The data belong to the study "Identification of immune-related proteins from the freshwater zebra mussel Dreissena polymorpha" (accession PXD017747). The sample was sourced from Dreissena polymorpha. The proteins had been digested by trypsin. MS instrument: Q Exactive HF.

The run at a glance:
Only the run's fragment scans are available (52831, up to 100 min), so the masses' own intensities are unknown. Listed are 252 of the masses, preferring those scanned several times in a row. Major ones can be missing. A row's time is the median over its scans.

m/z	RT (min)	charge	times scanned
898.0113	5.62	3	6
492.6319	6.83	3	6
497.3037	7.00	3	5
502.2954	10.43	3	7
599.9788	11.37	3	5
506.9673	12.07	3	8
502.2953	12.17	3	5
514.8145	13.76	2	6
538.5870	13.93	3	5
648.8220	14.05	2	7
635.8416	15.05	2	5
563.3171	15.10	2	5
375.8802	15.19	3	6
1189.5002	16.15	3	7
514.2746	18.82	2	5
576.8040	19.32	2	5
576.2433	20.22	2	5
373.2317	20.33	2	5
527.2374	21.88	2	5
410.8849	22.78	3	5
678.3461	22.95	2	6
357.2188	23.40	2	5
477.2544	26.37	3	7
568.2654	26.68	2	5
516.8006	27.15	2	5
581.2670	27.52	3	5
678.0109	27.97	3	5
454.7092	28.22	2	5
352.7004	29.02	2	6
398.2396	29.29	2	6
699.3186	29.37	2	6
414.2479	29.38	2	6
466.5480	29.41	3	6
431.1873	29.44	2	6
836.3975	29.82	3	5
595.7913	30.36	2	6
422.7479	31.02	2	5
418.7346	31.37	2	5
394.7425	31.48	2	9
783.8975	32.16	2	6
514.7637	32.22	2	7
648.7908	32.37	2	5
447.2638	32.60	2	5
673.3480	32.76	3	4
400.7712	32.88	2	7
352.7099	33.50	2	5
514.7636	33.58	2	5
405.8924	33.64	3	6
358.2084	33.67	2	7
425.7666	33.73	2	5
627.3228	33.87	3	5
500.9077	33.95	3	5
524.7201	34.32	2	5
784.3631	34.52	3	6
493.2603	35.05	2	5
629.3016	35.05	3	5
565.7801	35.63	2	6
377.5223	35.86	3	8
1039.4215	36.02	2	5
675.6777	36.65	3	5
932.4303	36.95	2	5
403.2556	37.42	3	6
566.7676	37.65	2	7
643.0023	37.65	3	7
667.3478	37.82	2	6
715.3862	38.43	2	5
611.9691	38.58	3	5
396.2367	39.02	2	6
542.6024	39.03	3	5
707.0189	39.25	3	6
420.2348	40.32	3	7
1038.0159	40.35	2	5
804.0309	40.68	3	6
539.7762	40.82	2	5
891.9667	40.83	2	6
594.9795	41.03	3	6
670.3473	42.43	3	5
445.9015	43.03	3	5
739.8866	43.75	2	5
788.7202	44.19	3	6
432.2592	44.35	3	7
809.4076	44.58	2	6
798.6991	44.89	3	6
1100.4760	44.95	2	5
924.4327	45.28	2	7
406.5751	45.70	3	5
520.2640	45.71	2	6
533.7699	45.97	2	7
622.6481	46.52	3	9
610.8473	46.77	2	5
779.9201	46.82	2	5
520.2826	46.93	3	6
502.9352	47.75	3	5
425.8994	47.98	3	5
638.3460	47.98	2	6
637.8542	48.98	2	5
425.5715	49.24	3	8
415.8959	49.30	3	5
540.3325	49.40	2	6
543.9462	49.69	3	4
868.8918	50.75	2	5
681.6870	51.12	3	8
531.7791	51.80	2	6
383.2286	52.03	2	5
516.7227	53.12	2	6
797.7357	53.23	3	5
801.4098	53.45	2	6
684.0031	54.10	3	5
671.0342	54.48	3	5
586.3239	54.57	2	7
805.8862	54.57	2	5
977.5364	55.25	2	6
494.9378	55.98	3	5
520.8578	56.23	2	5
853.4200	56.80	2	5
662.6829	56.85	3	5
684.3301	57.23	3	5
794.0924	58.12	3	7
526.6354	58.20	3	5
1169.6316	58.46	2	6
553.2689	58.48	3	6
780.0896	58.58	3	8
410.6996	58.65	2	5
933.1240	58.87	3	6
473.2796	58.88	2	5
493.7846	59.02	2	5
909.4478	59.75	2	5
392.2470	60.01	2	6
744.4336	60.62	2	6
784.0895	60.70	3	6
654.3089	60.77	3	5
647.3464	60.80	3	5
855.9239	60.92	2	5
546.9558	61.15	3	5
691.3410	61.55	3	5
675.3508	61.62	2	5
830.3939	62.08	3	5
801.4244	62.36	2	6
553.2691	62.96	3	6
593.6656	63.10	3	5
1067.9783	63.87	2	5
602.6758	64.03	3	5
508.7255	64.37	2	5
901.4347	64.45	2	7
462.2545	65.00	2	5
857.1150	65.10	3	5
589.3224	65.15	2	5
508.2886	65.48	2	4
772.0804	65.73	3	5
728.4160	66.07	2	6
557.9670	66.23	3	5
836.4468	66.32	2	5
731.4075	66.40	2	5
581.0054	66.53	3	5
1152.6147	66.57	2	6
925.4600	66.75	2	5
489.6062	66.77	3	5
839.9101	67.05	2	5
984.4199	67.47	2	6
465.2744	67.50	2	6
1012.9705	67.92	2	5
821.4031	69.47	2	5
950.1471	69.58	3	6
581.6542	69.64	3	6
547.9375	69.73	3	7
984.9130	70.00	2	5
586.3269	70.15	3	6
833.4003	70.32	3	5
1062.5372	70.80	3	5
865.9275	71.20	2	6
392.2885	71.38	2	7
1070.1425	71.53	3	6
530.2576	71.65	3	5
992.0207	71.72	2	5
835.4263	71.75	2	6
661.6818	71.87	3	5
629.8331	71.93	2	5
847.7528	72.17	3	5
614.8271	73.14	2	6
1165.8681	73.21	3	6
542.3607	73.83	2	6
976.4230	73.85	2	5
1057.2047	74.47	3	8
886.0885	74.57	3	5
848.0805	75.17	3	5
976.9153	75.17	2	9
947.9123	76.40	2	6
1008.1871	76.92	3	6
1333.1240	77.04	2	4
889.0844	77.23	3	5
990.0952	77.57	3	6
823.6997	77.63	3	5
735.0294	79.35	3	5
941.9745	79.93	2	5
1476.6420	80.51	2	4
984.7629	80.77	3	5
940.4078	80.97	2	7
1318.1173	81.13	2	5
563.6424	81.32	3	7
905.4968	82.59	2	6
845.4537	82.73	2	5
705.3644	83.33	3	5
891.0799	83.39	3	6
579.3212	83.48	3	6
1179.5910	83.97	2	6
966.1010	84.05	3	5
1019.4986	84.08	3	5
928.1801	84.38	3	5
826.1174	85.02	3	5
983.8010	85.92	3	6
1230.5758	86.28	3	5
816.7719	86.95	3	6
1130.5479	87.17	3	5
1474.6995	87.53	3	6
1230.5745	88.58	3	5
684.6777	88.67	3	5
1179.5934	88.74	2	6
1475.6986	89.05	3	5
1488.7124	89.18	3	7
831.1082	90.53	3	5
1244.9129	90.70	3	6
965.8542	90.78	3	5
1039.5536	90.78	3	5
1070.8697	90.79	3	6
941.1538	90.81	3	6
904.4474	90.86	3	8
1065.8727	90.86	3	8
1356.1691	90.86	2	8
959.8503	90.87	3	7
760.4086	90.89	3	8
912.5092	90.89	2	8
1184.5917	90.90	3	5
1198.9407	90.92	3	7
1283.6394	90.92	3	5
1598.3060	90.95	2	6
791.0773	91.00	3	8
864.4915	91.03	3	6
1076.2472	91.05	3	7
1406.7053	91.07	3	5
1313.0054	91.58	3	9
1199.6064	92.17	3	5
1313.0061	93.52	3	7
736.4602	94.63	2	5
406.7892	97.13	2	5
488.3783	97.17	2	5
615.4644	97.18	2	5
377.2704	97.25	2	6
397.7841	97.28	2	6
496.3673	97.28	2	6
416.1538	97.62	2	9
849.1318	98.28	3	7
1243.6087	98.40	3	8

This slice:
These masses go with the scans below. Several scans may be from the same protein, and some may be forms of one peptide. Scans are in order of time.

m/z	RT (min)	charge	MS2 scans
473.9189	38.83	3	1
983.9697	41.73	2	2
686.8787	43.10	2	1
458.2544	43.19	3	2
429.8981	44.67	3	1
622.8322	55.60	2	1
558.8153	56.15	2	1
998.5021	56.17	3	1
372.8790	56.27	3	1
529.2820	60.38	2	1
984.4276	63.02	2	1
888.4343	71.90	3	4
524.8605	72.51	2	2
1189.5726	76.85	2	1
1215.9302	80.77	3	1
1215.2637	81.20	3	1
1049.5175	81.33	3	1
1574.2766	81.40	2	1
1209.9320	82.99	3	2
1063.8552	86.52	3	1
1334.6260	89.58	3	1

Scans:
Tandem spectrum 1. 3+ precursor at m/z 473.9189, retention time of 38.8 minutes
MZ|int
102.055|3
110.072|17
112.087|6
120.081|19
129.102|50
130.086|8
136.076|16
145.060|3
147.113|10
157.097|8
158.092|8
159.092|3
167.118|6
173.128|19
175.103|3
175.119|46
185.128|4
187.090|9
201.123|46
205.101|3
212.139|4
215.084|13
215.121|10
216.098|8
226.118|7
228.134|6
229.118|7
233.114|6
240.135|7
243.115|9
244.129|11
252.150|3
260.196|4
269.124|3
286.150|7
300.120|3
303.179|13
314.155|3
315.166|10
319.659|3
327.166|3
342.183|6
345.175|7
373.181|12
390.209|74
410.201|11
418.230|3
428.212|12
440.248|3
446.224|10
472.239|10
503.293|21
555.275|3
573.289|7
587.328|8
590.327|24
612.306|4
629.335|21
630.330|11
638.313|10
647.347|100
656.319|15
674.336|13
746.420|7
Annotated peaks:
175.12	y1 +R
303.18	y2 +Q
390.21	y3 +S
503.29	y4 +L
252.15	y4^2
590.33	y5 +S
647.35	y6 +G
746.42	y7 +V
229.12	b2 +DI
472.24	b4 +KD
573.29	b5 +T
674.34	b6 +T
158.09	y1-NH3
286.15	y2-NH3
373.18	y3-NH3
629.34	y6-H2O
555.28	b5-H2O
656.32	b6-H2O
201.12	a2
129.10	int(VG-CO)
145.06	int(GS)
157.10	int(VG)
216.10	int(SQ)
244.13	int(KD)
327.17	int(KDT-H2O)
345.18	int(KDT)
446.22	int(KDTT)
112.09	immonium R-NH3
Match: DIKDTTVGSLSQR
Conf.: 99%

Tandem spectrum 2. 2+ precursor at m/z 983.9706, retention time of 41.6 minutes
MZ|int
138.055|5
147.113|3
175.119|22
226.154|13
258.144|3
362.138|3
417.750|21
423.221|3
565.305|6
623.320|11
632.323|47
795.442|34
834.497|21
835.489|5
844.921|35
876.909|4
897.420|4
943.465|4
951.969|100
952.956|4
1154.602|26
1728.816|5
Annotated peaks: nothing assigned
Match: no peptide assigned

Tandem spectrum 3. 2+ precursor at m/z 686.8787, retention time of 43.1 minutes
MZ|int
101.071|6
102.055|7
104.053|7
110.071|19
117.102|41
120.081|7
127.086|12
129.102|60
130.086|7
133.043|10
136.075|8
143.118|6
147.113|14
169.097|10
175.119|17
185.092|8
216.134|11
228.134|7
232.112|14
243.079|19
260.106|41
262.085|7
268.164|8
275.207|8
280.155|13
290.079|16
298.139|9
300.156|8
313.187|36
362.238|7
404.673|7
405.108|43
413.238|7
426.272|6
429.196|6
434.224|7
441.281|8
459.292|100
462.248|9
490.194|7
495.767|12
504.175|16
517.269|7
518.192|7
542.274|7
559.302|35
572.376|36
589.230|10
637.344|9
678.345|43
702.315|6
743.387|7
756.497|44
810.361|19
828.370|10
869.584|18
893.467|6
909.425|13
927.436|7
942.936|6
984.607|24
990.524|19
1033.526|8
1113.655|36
Annotated peaks:
147.11	y1 +K
275.21	y2 +K
362.24	y3 +S
459.29	y4 +P
572.38	y5 +L
756.50	y7 +AI
869.58	y8 +I
984.61	y9 +D
1113.66	y10 +E
637.34	y11^2 +C[Carbamidomethyl]
260.11	b2 +VC[Carbamidomethyl]
504.18	b4 +ED
129.10	y1-H2O
130.09	y1-NH3
441.28	y4-H2O
232.11	a2
300.16	int(DIA)
313.19	int(PSK)
405.11	int(C[Carbamidomethyl]ED)
413.24	int(DIAI)
426.27	int(LPSK)
429.20	int(EDIA)
518.19	int(C[Carbamidomethyl]EDI)
102.06	immonium E
133.04	immonium C(cam)
Match: VC[Carbamidomethyl]EDIAILPSKK
Conf.: 99%

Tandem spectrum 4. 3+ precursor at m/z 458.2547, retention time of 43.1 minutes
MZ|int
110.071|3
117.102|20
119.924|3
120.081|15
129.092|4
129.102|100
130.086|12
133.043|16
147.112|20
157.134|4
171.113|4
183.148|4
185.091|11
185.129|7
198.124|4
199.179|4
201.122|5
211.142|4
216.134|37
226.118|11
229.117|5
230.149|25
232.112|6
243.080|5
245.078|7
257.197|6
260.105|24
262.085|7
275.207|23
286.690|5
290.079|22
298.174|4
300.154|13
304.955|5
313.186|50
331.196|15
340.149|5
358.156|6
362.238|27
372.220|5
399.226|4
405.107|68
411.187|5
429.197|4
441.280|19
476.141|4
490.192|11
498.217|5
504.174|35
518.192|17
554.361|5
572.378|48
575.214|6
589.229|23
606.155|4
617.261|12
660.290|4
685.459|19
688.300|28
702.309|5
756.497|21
The same neutral mass as scan 3, at another charge and at about the same time. The peaks in common include scan 3's b2, b4, y1, y2, y3, y5 and y7.
Annotated peaks:
147.11	y1 +K
275.21	y2 +K
362.24	y3 +S
230.15	y4^2 +P
572.38	y5 +L
286.69	y5^2
685.46	y6 +I
756.50	y7 +A
260.11	b2 +VC[Carbamidomethyl]
504.17	b4 +ED
617.26	b5 +I
688.30	b6 +A
129.10	y1-H2O
130.09	y1-NH3
257.20	y2-H2O
441.28	y4-H2O
554.36	y5-H2O
232.11	a2
298.17	int(LPS)
300.15	int(DIA)
313.19	int(PSK)
405.11	int(C[Carbamidomethyl]ED)
429.20	int(EDIA)
518.19	int(C[Carbamidomethyl]EDI)
133.04	immonium C(cam)
Match: VC[Carbamidomethyl]EDIAILPSKK
Conf.: 99%

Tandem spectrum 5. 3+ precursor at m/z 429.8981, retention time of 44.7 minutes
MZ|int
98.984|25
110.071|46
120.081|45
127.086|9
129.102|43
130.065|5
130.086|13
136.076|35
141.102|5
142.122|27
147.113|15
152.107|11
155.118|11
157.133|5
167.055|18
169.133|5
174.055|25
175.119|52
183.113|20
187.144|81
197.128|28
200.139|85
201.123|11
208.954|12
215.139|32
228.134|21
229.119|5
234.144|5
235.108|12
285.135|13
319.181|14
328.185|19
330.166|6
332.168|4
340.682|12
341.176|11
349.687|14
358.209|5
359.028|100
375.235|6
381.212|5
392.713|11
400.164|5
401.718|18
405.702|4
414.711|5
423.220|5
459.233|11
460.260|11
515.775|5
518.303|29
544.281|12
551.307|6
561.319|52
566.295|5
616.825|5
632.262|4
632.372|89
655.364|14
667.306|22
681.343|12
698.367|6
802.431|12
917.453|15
Annotated peaks: nothing assigned
Match: no confident match

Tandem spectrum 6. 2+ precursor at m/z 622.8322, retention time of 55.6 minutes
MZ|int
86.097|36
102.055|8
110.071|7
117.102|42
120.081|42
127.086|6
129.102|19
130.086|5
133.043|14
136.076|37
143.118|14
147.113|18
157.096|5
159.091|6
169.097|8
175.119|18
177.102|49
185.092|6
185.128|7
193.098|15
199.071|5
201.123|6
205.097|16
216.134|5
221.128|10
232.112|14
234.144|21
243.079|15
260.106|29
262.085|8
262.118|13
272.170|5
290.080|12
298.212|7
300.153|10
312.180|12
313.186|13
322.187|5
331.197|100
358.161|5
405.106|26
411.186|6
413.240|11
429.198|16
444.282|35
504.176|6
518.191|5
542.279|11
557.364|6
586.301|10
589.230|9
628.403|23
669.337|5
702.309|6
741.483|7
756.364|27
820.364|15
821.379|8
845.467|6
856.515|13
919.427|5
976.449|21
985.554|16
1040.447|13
Relative to scan 4, this peptide measures about 128.09 Da lighter. Recurring here: scan 4's b2, b4 and y1. Moved by the same mass: scan 4's y3 to 234.14 (y2 here), y5 to 444.28 (y4 here), y6 to 557.36 (y5 here), y7 to 628.40 (y6 here).
Annotated peaks:
147.11	y1 +K
234.14	y2 +S
331.20	y3 +P
444.28	y4 +L
557.36	y5 +I
628.40	y6 +A
741.48	y7 +I
856.52	y8 +D
985.55	y9 +E
260.11	b2 +VC[Carbamidomethyl]
504.18	b4 +ED
129.10	y1-H2O
130.09	y1-NH3
216.13	y2-H2O
313.19	y3-H2O
232.11	a2
298.21	int(IAI)
300.15	int(DIA)
358.16	int(EDI)
405.11	int(C[Carbamidomethyl]ED)
413.24	int(DIAI)
429.20	int(EDIA)
518.19	int(C[Carbamidomethyl]EDI)
86.10	immonium L/I
102.06	immonium E
133.04	immonium C(cam)
Match: VC[Carbamidomethyl]EDIAILPSK
Conf.: 99%

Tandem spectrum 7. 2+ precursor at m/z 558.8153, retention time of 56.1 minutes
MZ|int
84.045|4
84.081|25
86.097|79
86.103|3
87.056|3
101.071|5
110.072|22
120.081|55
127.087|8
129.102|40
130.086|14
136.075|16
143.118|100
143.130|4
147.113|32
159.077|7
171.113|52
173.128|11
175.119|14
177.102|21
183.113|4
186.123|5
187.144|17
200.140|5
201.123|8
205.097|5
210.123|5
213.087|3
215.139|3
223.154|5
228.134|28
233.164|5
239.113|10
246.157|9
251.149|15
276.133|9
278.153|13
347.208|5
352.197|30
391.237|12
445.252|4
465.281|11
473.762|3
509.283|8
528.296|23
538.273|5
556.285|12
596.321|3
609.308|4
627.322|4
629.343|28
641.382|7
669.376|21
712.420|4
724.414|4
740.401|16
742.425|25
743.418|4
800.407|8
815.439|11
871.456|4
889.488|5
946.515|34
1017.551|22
Annotated peaks:
147.11	y1 +K
278.15	y2 +M
391.24	y3 +L
528.30	y4 +H
629.34	y5 +T
742.43	y6 +L
889.49	y7 +F
445.25	y7^2
946.52	y8 +G
473.76	y8^2
1017.55	y9 +A
509.28	y9^2
171.11	b2 +VA
228.13	b3 +G
129.10	y1-H2O
130.09	y1-NH3
724.41	y6-H2O
210.12	b3-H2O
143.12	a2
200.14	a3
177.10	int(GF-CO)
187.14	int(LT-CO)
205.10	int(GF)
215.14	int(LT)
223.15	int(HL-CO)
239.11	int(TH)
251.15	int(HL)
276.13	int(AGF)
352.20	int(LTH)
465.28	int(LTHL)
84.08	immonium K-NH3
86.10	immonium L/I
110.07	immonium H
120.08	immonium F
Match: VAGFLTHLMK
Conf.: 99%

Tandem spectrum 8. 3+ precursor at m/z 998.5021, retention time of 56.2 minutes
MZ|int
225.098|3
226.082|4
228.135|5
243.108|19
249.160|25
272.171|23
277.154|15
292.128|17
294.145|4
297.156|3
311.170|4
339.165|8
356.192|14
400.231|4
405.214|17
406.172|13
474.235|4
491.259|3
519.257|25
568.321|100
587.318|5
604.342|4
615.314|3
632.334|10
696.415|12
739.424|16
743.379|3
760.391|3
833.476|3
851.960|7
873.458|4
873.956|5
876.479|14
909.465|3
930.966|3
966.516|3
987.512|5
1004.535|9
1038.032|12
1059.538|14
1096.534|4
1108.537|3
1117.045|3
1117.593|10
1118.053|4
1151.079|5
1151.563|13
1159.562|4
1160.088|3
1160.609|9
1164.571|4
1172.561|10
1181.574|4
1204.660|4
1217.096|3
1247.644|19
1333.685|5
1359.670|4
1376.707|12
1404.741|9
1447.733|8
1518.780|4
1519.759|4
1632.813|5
Annotated peaks: nothing assigned
Match: no confident match

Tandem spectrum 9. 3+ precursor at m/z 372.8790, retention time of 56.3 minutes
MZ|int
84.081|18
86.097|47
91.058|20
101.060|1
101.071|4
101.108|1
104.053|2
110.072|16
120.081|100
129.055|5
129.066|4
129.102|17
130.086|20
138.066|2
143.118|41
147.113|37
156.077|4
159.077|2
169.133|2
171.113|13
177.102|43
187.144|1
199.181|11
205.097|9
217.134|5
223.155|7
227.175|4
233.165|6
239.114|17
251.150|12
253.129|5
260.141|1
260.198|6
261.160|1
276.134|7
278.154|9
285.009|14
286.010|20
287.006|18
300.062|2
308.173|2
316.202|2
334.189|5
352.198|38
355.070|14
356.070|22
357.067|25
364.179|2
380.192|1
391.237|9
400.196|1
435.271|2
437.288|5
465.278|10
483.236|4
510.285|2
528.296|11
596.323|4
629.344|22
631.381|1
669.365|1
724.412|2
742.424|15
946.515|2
Same neutral mass as scan 7, at another charge and at about the same time. Shared peaks include scan 7's b2, y1, y2, y3, y4, y5, y6 and y8.
Annotated peaks:
147.11	y1 +K
278.15	y2 +M
391.24	y3 +L
528.30	y4 +H
629.34	y5 +T
742.42	y6 +L
946.52	y8 +GF
171.11	b2 +VA
129.10	y1-H2O
130.09	y1-NH3
260.14	y2-H2O
510.29	y4-H2O
724.41	y6-H2O
143.12	a2
101.07	int(AG-CO)
129.07	int(AG)
177.10	int(GF-CO)
205.10	int(GF)
223.16	int(HL-CO)
233.17	int(FL-CO)
239.11	int(TH)
251.15	int(HL)
261.16	int(FL)
276.13	int(AGF)
334.19	int(LTH-H2O)
352.20	int(LTH)
465.28	int(LTHL)
483.24	int(THLM)
84.08	immonium K-NH3
86.10	immonium L/I
101.11	immonium K
104.05	immonium M
110.07	immonium H
120.08	immonium F
Match: VAGFLTHLMK
Conf.: 99%

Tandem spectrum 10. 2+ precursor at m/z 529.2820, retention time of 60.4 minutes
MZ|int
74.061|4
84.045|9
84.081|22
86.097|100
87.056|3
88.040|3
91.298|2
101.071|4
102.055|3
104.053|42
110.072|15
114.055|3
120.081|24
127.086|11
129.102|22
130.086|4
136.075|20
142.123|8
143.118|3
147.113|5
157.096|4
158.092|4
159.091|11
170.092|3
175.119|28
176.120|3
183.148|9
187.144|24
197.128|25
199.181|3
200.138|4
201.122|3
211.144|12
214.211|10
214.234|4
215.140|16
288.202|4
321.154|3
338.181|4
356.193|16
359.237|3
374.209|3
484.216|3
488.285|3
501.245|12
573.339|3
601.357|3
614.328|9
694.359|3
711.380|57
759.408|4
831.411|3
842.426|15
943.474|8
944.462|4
Annotated peaks:
175.12	y1 +R
338.18	y2 +Y
501.25	y3 +Y
614.33	y4 +L
711.38	y5 +P
356.19	y5^2
842.43	y6 +M
943.47	y7 +T
215.14	b2 +IT
158.09	y1-NH3
321.15	y2-NH3
484.22	y3-NH3
694.36	y5-NH3
197.13	b2-H2O
187.14	a2
183.15	int(PL-CO)
211.14	int(PL)
374.21	int(PLY)
74.06	immonium T
86.10	immonium L/I
104.05	immonium M
136.08	immonium Y
Match: ITMPLYYR via the M+1 peak
Conf.: 99%

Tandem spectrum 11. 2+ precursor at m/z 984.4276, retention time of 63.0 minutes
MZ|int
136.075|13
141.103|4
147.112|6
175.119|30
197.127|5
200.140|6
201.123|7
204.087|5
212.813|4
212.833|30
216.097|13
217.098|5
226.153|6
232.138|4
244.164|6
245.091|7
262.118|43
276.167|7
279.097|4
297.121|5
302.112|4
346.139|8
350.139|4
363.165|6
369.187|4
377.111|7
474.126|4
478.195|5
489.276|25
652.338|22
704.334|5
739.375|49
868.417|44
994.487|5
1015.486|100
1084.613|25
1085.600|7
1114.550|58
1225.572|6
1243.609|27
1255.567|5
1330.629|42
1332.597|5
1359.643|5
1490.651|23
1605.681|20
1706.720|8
Annotated peaks:
175.12	y1 +R
276.17	y2 +T
489.28	y5 +GGV
652.34	y6 +Y
739.38	y7 +S
868.42	y8 +E
1015.49	y9 +F
1114.55	y10 +V
1243.61	y11 +E
1330.63	y12 +S
1490.65	y13 +C[Carbamidomethyl]
1605.68	y14 +D
1706.72	y15 +T
262.12	b2 +FN
363.17	b3 +T
478.20	b4 +D
1225.57	y11-H2O
245.09	b2-NH3
346.14	b3-NH3
201.12	int(VT)
216.10	int(NT)
377.11	int(TDC[Carbamidomethyl])
136.08	immonium Y
Match: FNTDC[Carbamidomethyl]SEVFESYGGVTR
Conf.: 99%

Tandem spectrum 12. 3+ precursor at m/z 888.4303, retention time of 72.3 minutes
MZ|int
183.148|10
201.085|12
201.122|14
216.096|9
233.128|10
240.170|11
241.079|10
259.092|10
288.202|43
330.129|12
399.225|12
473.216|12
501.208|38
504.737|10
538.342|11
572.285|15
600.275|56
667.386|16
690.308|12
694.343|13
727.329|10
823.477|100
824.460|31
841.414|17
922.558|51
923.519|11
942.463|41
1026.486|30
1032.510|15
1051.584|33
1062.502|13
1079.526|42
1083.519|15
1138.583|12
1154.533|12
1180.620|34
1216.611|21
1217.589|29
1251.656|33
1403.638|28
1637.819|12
Annotated peaks:
288.20	y2 +LR
538.34	y4 +HL
667.39	y5 +E
823.48	y7 +GV
1051.58	y9 +EV
1180.62	y10 +E
1251.66	y11 +A
1637.82	y15
1032.51	y19^2
501.21	b4
600.28	b5 +V
1026.49	b9
1083.52	b10 +G
1154.53	b11 +A
504.74	b9-H2O^2
473.22	a4
201.09	int(AE)
241.08	int(EE-H2O)
259.09	int(EE)
330.13	int(AEE)
Match: TFDHVPSEIGAEEAEEVGVEHLLR
Conf.: 90%

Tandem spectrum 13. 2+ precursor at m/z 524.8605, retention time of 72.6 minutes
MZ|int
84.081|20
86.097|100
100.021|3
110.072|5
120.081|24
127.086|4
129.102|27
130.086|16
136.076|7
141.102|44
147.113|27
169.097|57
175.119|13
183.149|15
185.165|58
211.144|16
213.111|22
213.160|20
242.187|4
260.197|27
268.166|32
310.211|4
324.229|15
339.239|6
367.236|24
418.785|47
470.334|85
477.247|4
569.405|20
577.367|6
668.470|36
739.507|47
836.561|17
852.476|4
Annotated peaks:
147.11	y1 +K
260.20	y2 +L
470.33	y4 +PI
569.41	y5 +V
668.47	y6 +V
739.51	y7 +A
836.56	y8 +P
418.79	y8^2
213.16	b2 +VL
310.21	b3 +P
129.10	y1-H2O
130.09	y1-NH3
242.19	y2-H2O
185.17	a2
141.10	int(PA-CO)
169.10	int(PA)
183.15	int(LP-CO)
211.14	int(LP)
268.17	int(PAV)
324.23	int(PIL)
367.24	int(PAVV)
577.37	int(PAVVPI)
84.08	immonium K-NH3
86.10	immonium L/I
Match: VLPAVVPILK
Conf.: 99%

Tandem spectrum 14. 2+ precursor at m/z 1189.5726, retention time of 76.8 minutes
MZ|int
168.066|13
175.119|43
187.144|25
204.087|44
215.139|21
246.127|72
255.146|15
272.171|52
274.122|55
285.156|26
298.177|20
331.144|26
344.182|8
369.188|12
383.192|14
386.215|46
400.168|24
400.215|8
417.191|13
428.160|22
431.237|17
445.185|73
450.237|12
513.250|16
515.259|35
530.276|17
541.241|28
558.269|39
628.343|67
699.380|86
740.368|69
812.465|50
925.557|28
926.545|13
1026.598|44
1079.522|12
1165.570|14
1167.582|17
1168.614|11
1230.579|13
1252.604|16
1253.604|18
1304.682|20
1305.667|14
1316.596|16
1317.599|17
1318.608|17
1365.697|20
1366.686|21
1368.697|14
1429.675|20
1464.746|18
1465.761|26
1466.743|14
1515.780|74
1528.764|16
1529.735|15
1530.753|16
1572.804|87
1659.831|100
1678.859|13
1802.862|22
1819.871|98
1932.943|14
Annotated peaks:
175.12	y1 +R
272.17	y2 +P
386.22	y3 +N
515.26	y4 +E
628.34	y5 +L
699.38	y6 +A
812.47	y7 +L
925.56	y8 +L
1026.60	y9 +T
1304.68	y11 +DY
1515.78	y13 +PN
1572.80	y14 +G
1659.83	y15 +S
1819.87	y16 +C[Carbamidomethyl]
1932.94	y17 +I
274.12	b2 +C[Carbamidomethyl]L
331.14	b3 +G
445.19	b4 +N
558.27	b5 +I
255.15	y2-NH3
369.19	y3-NH3
1802.86	y16-NH3
428.16	b4-NH3
541.24	b5-NH3
246.13	a2
417.19	a4
530.28	a5
187.14	int(TL-CO)
215.14	int(TL)
285.16	int(LGN)
Match: C[Carbamidomethyl]LGNIC[Carbamidomethyl]SGPNDYTLLALENPR via the M+1 peak
Conf.: 99%

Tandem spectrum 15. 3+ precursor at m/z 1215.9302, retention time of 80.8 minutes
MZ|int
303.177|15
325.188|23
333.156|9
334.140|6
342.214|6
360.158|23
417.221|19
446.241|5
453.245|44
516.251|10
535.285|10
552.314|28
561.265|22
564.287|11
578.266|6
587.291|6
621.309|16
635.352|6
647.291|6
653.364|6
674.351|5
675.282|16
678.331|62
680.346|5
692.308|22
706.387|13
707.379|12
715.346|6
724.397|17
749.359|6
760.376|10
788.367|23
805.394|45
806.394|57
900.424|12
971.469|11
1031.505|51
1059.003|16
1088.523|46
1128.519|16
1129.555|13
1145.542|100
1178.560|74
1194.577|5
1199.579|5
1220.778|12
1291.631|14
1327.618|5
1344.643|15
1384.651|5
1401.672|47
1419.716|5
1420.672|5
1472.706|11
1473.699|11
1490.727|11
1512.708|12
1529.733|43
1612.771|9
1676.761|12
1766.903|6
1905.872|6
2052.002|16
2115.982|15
Annotated peaks:
303.18	y2 +QR
417.22	y3 +N
564.29	y4 +F
621.31	y5 +G
678.33	y6 +G
806.39	y7 +Q
1031.51	y9 +PQ
516.25	y9^2
1088.52	y10 +G
1145.54	y11 +G
1344.64	y13 +QA
1401.67	y14 +G
1472.71	y15 +A
1529.73	y16 +G
1676.76	y17 +M[Oxidation]
1905.87	y19 +TQ
2115.98	y21 +PI
360.16	b3 +MLD
578.27	b5 +FA
692.31	b6 +N
805.39	b7 +I
1129.56	b10 +PNL
1128.52	y11-NH3
1327.62	y13-NH3
1384.65	y14-NH3
1512.71	y16-NH3
2052.00	y21-CH4SO
675.28	b6-NH3
788.37	b7-NH3
325.19	int(NIP)
333.16	int(FAN)
334.14	int(DFA)
446.24	int(FANI)
453.25	int(PNLQ)
552.31	int(PNLQV)
587.29	int(PITQM[Oxidation])
653.36	int(PNLQVT)
1473.70	y15 M+1
Match: MLDFANIPNLQVTAPITQM[Oxidation]GAGQAGGPQQGGFNQR via the M+2 peak
Conf.: 65%
Competing matches: MLDFANIPNLQVTAPITQ[Deamidated]M[Oxidation]GAGQAGGPQQGGFNQR via the M+1 peak (25%)
Either deamidation, or the instrument picked a heavier isotope.

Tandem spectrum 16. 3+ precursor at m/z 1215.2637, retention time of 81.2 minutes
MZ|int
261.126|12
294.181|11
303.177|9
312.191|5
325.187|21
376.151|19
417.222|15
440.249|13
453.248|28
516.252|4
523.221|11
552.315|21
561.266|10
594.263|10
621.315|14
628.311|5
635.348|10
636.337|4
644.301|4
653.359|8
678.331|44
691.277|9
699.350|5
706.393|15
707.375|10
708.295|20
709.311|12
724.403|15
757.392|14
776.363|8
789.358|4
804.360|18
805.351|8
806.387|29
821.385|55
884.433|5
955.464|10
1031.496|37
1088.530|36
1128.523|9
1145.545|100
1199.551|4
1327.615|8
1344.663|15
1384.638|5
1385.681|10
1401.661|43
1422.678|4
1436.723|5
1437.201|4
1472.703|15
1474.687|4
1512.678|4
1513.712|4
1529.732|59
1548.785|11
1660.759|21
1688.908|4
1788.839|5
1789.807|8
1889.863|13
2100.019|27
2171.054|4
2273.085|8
Annotated peaks:
303.18	y2 +QR
417.22	y3 +N
621.32	y5 +GF
678.33	y6 +G
806.39	y7 +Q
1031.50	y9 +PQ
516.25	y9^2
1088.53	y10 +G
1344.66	y13 +QAG
1401.66	y14 +G
1472.70	y15 +A
1529.73	y16 +G
1660.76	y17 +M
1788.84	y18 +Q
1889.86	y19 +T
2100.02	y21 +PI
2171.05	y22 +A
261.13	b2 +M[Oxidation]L
376.15	b3 +D
523.22	b4 +F
594.26	b5 +A
708.30	b6 +N
821.39	b7 +I
1145.55	b10 +PNL
789.36	y7-NH3
1199.55	y12-NH3
1327.62	y13-NH3
1384.64	y14-NH3
1512.68	y16-NH3
644.30	b6-CH4SO
691.28	b6-NH3
757.39	b7-CH4SO
804.36	b7-NH3
1128.52	b10-NH3
294.18	int(PIT-H2O)
312.19	int(PIT)
325.19	int(NIP)
440.25	int(PITQ)
453.25	int(PNLQ)
552.32	int(PNLQV)
628.31	int(PITQMG)
653.36	int(PNLQVT)
Match: M[Oxidation]LDFANIPNLQVTAPITQMGAGQAGGPQQGGFNQR
Conf.: 99%

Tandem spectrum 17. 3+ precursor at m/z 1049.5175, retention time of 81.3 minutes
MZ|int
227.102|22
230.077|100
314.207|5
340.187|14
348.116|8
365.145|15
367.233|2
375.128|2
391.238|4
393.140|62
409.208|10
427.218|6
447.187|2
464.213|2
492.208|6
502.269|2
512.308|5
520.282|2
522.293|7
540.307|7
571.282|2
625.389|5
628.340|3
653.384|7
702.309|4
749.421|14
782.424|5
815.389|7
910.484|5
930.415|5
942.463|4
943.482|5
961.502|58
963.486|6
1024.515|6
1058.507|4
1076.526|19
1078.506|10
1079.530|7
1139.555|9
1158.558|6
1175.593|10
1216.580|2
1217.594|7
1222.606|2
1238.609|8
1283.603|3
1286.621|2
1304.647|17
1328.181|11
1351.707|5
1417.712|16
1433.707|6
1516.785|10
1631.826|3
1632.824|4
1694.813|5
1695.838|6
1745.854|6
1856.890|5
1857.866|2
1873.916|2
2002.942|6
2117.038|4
Annotated peaks:
391.24	y3 +MLK
520.28	y4 +E
749.42	y6 +TK
961.50	y8 +PD
1076.53	y9 +D
1175.59	y10 +V
1304.65	y11 +E
1417.71	y12 +I
1516.79	y13 +V
1631.83	y14 +D
1745.85	y15 +N
1873.92	y16 +Q
2002.94	y17 +E
1058.51	y18^2 +L
1328.18	y23^2
230.08	b2 +DN
393.14	b3 +Y
492.21	b4 +V
502.27	y4-H2O
943.48	y8-H2O
1158.56	y10-NH3
1286.62	y11-H2O
1856.89	y16-NH3
375.13	b3-H2O
365.15	a3
464.21	a4
227.10	int(PE)
314.21	int(ISL)
340.19	int(PEI)
427.22	int(PEIS)
653.38	int(PEISLL)
702.31	int(PDTKEM)
1632.82	y14 M+1
Match: DNYVPEISLLEQNDVIEVDPDTKEMLK
Conf.: 99%

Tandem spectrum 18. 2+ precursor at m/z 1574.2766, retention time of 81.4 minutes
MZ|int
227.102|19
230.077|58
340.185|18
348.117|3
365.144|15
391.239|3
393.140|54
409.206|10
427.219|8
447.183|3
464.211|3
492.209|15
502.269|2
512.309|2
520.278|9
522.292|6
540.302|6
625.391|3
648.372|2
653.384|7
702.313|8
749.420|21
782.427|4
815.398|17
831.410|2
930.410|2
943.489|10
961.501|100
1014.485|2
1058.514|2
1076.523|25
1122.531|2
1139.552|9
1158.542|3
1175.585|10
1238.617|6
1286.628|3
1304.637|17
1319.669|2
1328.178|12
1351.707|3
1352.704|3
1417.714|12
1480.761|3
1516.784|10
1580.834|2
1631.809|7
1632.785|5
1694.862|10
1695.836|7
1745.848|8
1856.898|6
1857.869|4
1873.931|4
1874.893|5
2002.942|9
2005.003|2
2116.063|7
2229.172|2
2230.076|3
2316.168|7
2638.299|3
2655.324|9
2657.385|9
Annotated peaks:
391.24	y3 +MLK
520.28	y4 +E
648.37	y5 +K
749.42	y6 +T
961.50	y8 +PD
1076.52	y9 +D
1175.59	y10 +V
1304.64	y11 +E
1417.71	y12 +I
1516.78	y13 +V
1631.81	y14 +D
1745.85	y15 +N
1873.93	y16 +Q
2002.94	y17 +E
2116.06	y18 +L
1058.51	y18^2
2229.17	y19 +L
2316.17	y20 +S
2655.32	y23 +PEI
1328.18	y23^2
230.08	b2 +DN
393.14	b3 +Y
492.21	b4 +V
502.27	y4-H2O
943.49	y8-H2O
1286.63	y11-H2O
1856.90	y16-NH3
2638.30	y23-NH3
1319.67	y23-NH3^2
1014.49	b9-NH3
365.14	a3
464.21	a4
227.10	int(PE)
340.19	int(PEI)
427.22	int(PEIS)
540.30	int(PEISL)
653.38	int(PEISLL)
702.31	int(PDTKEM)
Match: DNYVPEISLLEQNDVIEVDPDTKEMLK via the M+1 peak
Conf.: 99%

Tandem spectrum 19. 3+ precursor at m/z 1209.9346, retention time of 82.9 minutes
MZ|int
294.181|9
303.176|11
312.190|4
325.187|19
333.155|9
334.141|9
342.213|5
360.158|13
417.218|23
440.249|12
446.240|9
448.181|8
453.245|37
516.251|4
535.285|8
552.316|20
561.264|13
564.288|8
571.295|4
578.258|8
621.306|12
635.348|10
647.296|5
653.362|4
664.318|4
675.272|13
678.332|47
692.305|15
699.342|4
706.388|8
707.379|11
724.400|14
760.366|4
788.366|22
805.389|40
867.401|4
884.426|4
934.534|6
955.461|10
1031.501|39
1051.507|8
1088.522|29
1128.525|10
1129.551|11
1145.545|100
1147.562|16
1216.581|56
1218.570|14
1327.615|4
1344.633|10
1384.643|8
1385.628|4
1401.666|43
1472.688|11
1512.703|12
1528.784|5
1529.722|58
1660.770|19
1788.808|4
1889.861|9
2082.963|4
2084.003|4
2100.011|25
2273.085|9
Relative to scan 16, this peptide measures about 15.99 Da lighter. Shared peaks include scan 16's y10, y14, y15, y16, y17, y18, y19 and y21. Shifted by that mass: scan 16's b3 to 360.16, b6 to 692.31, b7 to 805.39, b10 to 1129.55.
Annotated peaks:
303.18	y2 +QR
417.22	y3 +N
564.29	y4 +F
621.31	y5 +G
678.33	y6 +G
1031.50	y9 +PQQ
516.25	y9^2
1088.52	y10 +G
1145.55	y11 +G
1216.58	y12 +A
1344.63	y13 +Q
1401.67	y14 +G
1472.69	y15 +A
1529.72	y16 +G
1660.77	y17 +M
1788.81	y18 +Q
1889.86	y19 +T
2100.01	y21 +PI
360.16	b3 +MLD
578.26	b5 +FA
692.31	b6 +N
805.39	b7 +I
1129.55	b10 +PNL
1528.78	b14
1128.53	y11-NH3
1327.62	y13-NH3
664.32	y13-NH3^2
1384.64	y14-NH3
1512.70	y16-NH3
2082.96	y21-NH3
675.27	b6-NH3
788.37	b7-NH3
884.43	b8-H2O
294.18	int(PIT-H2O)
312.19	int(PIT)
325.19	int(NIP)
333.16	int(FAN)
334.14	int(DFA)
440.25	int(PITQ)
446.24	int(FANI)
448.18	int(DFAN)
453.25	int(PNLQ)
552.32	int(PNLQV)
653.36	int(PNLQVT)
Match: MLDFANIPNLQVTAPITQMGAGQAGGPQQGGFNQR
Conf.: 99%

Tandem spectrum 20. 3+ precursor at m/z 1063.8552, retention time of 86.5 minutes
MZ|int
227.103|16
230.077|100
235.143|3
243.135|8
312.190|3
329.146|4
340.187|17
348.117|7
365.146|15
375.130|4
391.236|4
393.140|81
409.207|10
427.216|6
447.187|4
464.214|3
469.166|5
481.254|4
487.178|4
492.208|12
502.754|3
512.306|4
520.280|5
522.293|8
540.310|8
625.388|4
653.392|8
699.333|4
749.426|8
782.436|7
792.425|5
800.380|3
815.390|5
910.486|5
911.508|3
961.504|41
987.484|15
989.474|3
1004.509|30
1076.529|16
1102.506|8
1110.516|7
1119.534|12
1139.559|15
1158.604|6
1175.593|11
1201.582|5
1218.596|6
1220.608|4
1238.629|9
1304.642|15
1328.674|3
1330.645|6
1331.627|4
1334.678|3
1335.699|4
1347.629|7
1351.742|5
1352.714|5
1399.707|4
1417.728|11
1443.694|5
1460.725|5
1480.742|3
Annotated peaks: nothing assigned
Match: unassigned

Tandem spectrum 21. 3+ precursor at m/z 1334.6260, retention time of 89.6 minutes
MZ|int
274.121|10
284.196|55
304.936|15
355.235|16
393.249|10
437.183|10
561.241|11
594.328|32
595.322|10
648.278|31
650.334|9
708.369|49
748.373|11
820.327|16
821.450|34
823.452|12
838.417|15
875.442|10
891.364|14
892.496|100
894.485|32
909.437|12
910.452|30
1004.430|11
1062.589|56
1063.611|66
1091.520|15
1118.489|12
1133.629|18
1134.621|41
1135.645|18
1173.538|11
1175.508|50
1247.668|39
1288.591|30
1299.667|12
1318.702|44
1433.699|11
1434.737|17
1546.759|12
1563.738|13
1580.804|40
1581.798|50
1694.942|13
Annotated peaks:
561.24	y4
648.28	y5 +S
820.33	y7 +GD
891.36	y8 +A
1004.43	y9 +L
1118.49	y10 +N
1175.51	y11 +G
1288.59	y12 +L
437.18	y8-H2O^2
Match: SAAPYLITYLSSNNPLM[Oxidation]QDQC[Carbamidomethyl]AWALGNLAGDSPEC[Carbamidomethyl]R via the M+2 peak
Conf.: 50%
Competing matches: SAAPYLITYLSSNNPLMQDQC[Carbamidomethyl]AW[Oxidation]ALGNLAGDSPEC[Carbamidomethyl]R via the M+2 peak (5%)
Same sequence; the site is what is uncertain.

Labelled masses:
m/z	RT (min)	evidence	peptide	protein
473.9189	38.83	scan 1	DIKDTTVGSLSQR	26S proteasome non-ATPase regulatory subunit 7 (A0A9D4DWX2)
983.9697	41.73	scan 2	not assigned	-
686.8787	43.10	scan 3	VC[Carbamidomethyl]EDIAILPSKK	Small ribosomal subunit protein eS17 (A0A9D4QQB1)
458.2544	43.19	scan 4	VC[Carbamidomethyl]EDIAILPSKK	Small ribosomal subunit protein eS17 (A0A9D4QQB1)
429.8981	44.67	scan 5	not assigned	-
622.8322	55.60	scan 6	VC[Carbamidomethyl]EDIAILPSK	Small ribosomal subunit protein eS17 (A0A9D4QQB1)
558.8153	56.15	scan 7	VAGFLTHLMK	Small ribosomal subunit protein eS17 (A0A9D4QQB1)
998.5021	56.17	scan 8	not assigned	-
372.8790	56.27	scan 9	VAGFLTHLMK	Small ribosomal subunit protein eS17 (A0A9D4QQB1)
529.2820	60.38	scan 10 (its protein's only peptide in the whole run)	ITMPLYYR via the M+1 peak	Uncharacterized protein (A0A9D3Z3W9) (rests on one peptide)
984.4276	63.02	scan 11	FNTDC[Carbamidomethyl]SEVFESYGGVTR	Importin subunit alpha (A0A9D4NGR0)
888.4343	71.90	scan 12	TFDHVPSEIGAEEAEEVGVEHLLR	26S proteasome non-ATPase regulatory subunit 7 (A0A9D4DWX2)
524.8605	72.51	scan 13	VLPAVVPILK	Importin subunit alpha (A0A9D4NGR0)
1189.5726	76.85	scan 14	C[Carbamidomethyl]LGNIC[Carbamidomethyl]SGPNDYTLLALENPR via the M+1 peak	Importin subunit alpha (A0A9D4NGR0)
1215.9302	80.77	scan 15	MLDFANIPNLQVTAPITQM[Oxidation]GAGQAGGPQQGGFNQR via the M+2 peak (uncertain)	Small ribosomal subunit protein eS17 (A0A9D4QQB1)
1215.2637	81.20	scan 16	M[Oxidation]LDFANIPNLQVTAPITQMGAGQAGGPQQGGFNQR	Small ribosomal subunit protein eS17 (A0A9D4QQB1)
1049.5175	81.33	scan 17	DNYVPEISLLEQNDVIEVDPDTKEMLK	Small ribosomal subunit protein eS17 (A0A9D4QQB1)
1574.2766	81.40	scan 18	DNYVPEISLLEQNDVIEVDPDTKEMLK via the M+1 peak	Small ribosomal subunit protein eS17 (A0A9D4QQB1)
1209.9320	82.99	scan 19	MLDFANIPNLQVTAPITQMGAGQAGGPQQGGFNQR	Small ribosomal subunit protein eS17 (A0A9D4QQB1)
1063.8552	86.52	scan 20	not assigned	-
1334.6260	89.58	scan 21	SAAPYLITYLSSNNPLM[Oxidation]QDQC[Carbamidomethyl]AWALGNLAGDSPEC[Carbamidomethyl]R via the M+2 peak (only a guess)	Importin subunit alpha (A0A9D4NGR0), if the peptide is right

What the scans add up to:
- Scans 1 and 12: 2 peptides of 26S proteasome non-ATPase regulatory subunit 7 (DPMN_169920, A0A9D4DWX2). These scans cover residues 157-193 of its 329 residues.
- Scans 3, 4, 6, 7, 9, 15, 16, 17, 18 and 19: 5 peptides of Small ribosomal subunit protein eS17 (DPMN_113043, A0A9D4QQB1). These scans cover residues 34-45, 50-59 and 82-143 of its 146 residues.
- Scans 11, 13 and 14: 3 peptides of Importin subunit alpha (DPMN_018212, A0A9D4NGR0). These scans cover residues 299-319, 402-411 and 431-447 of its 480 residues. Scan 21 may belong here too.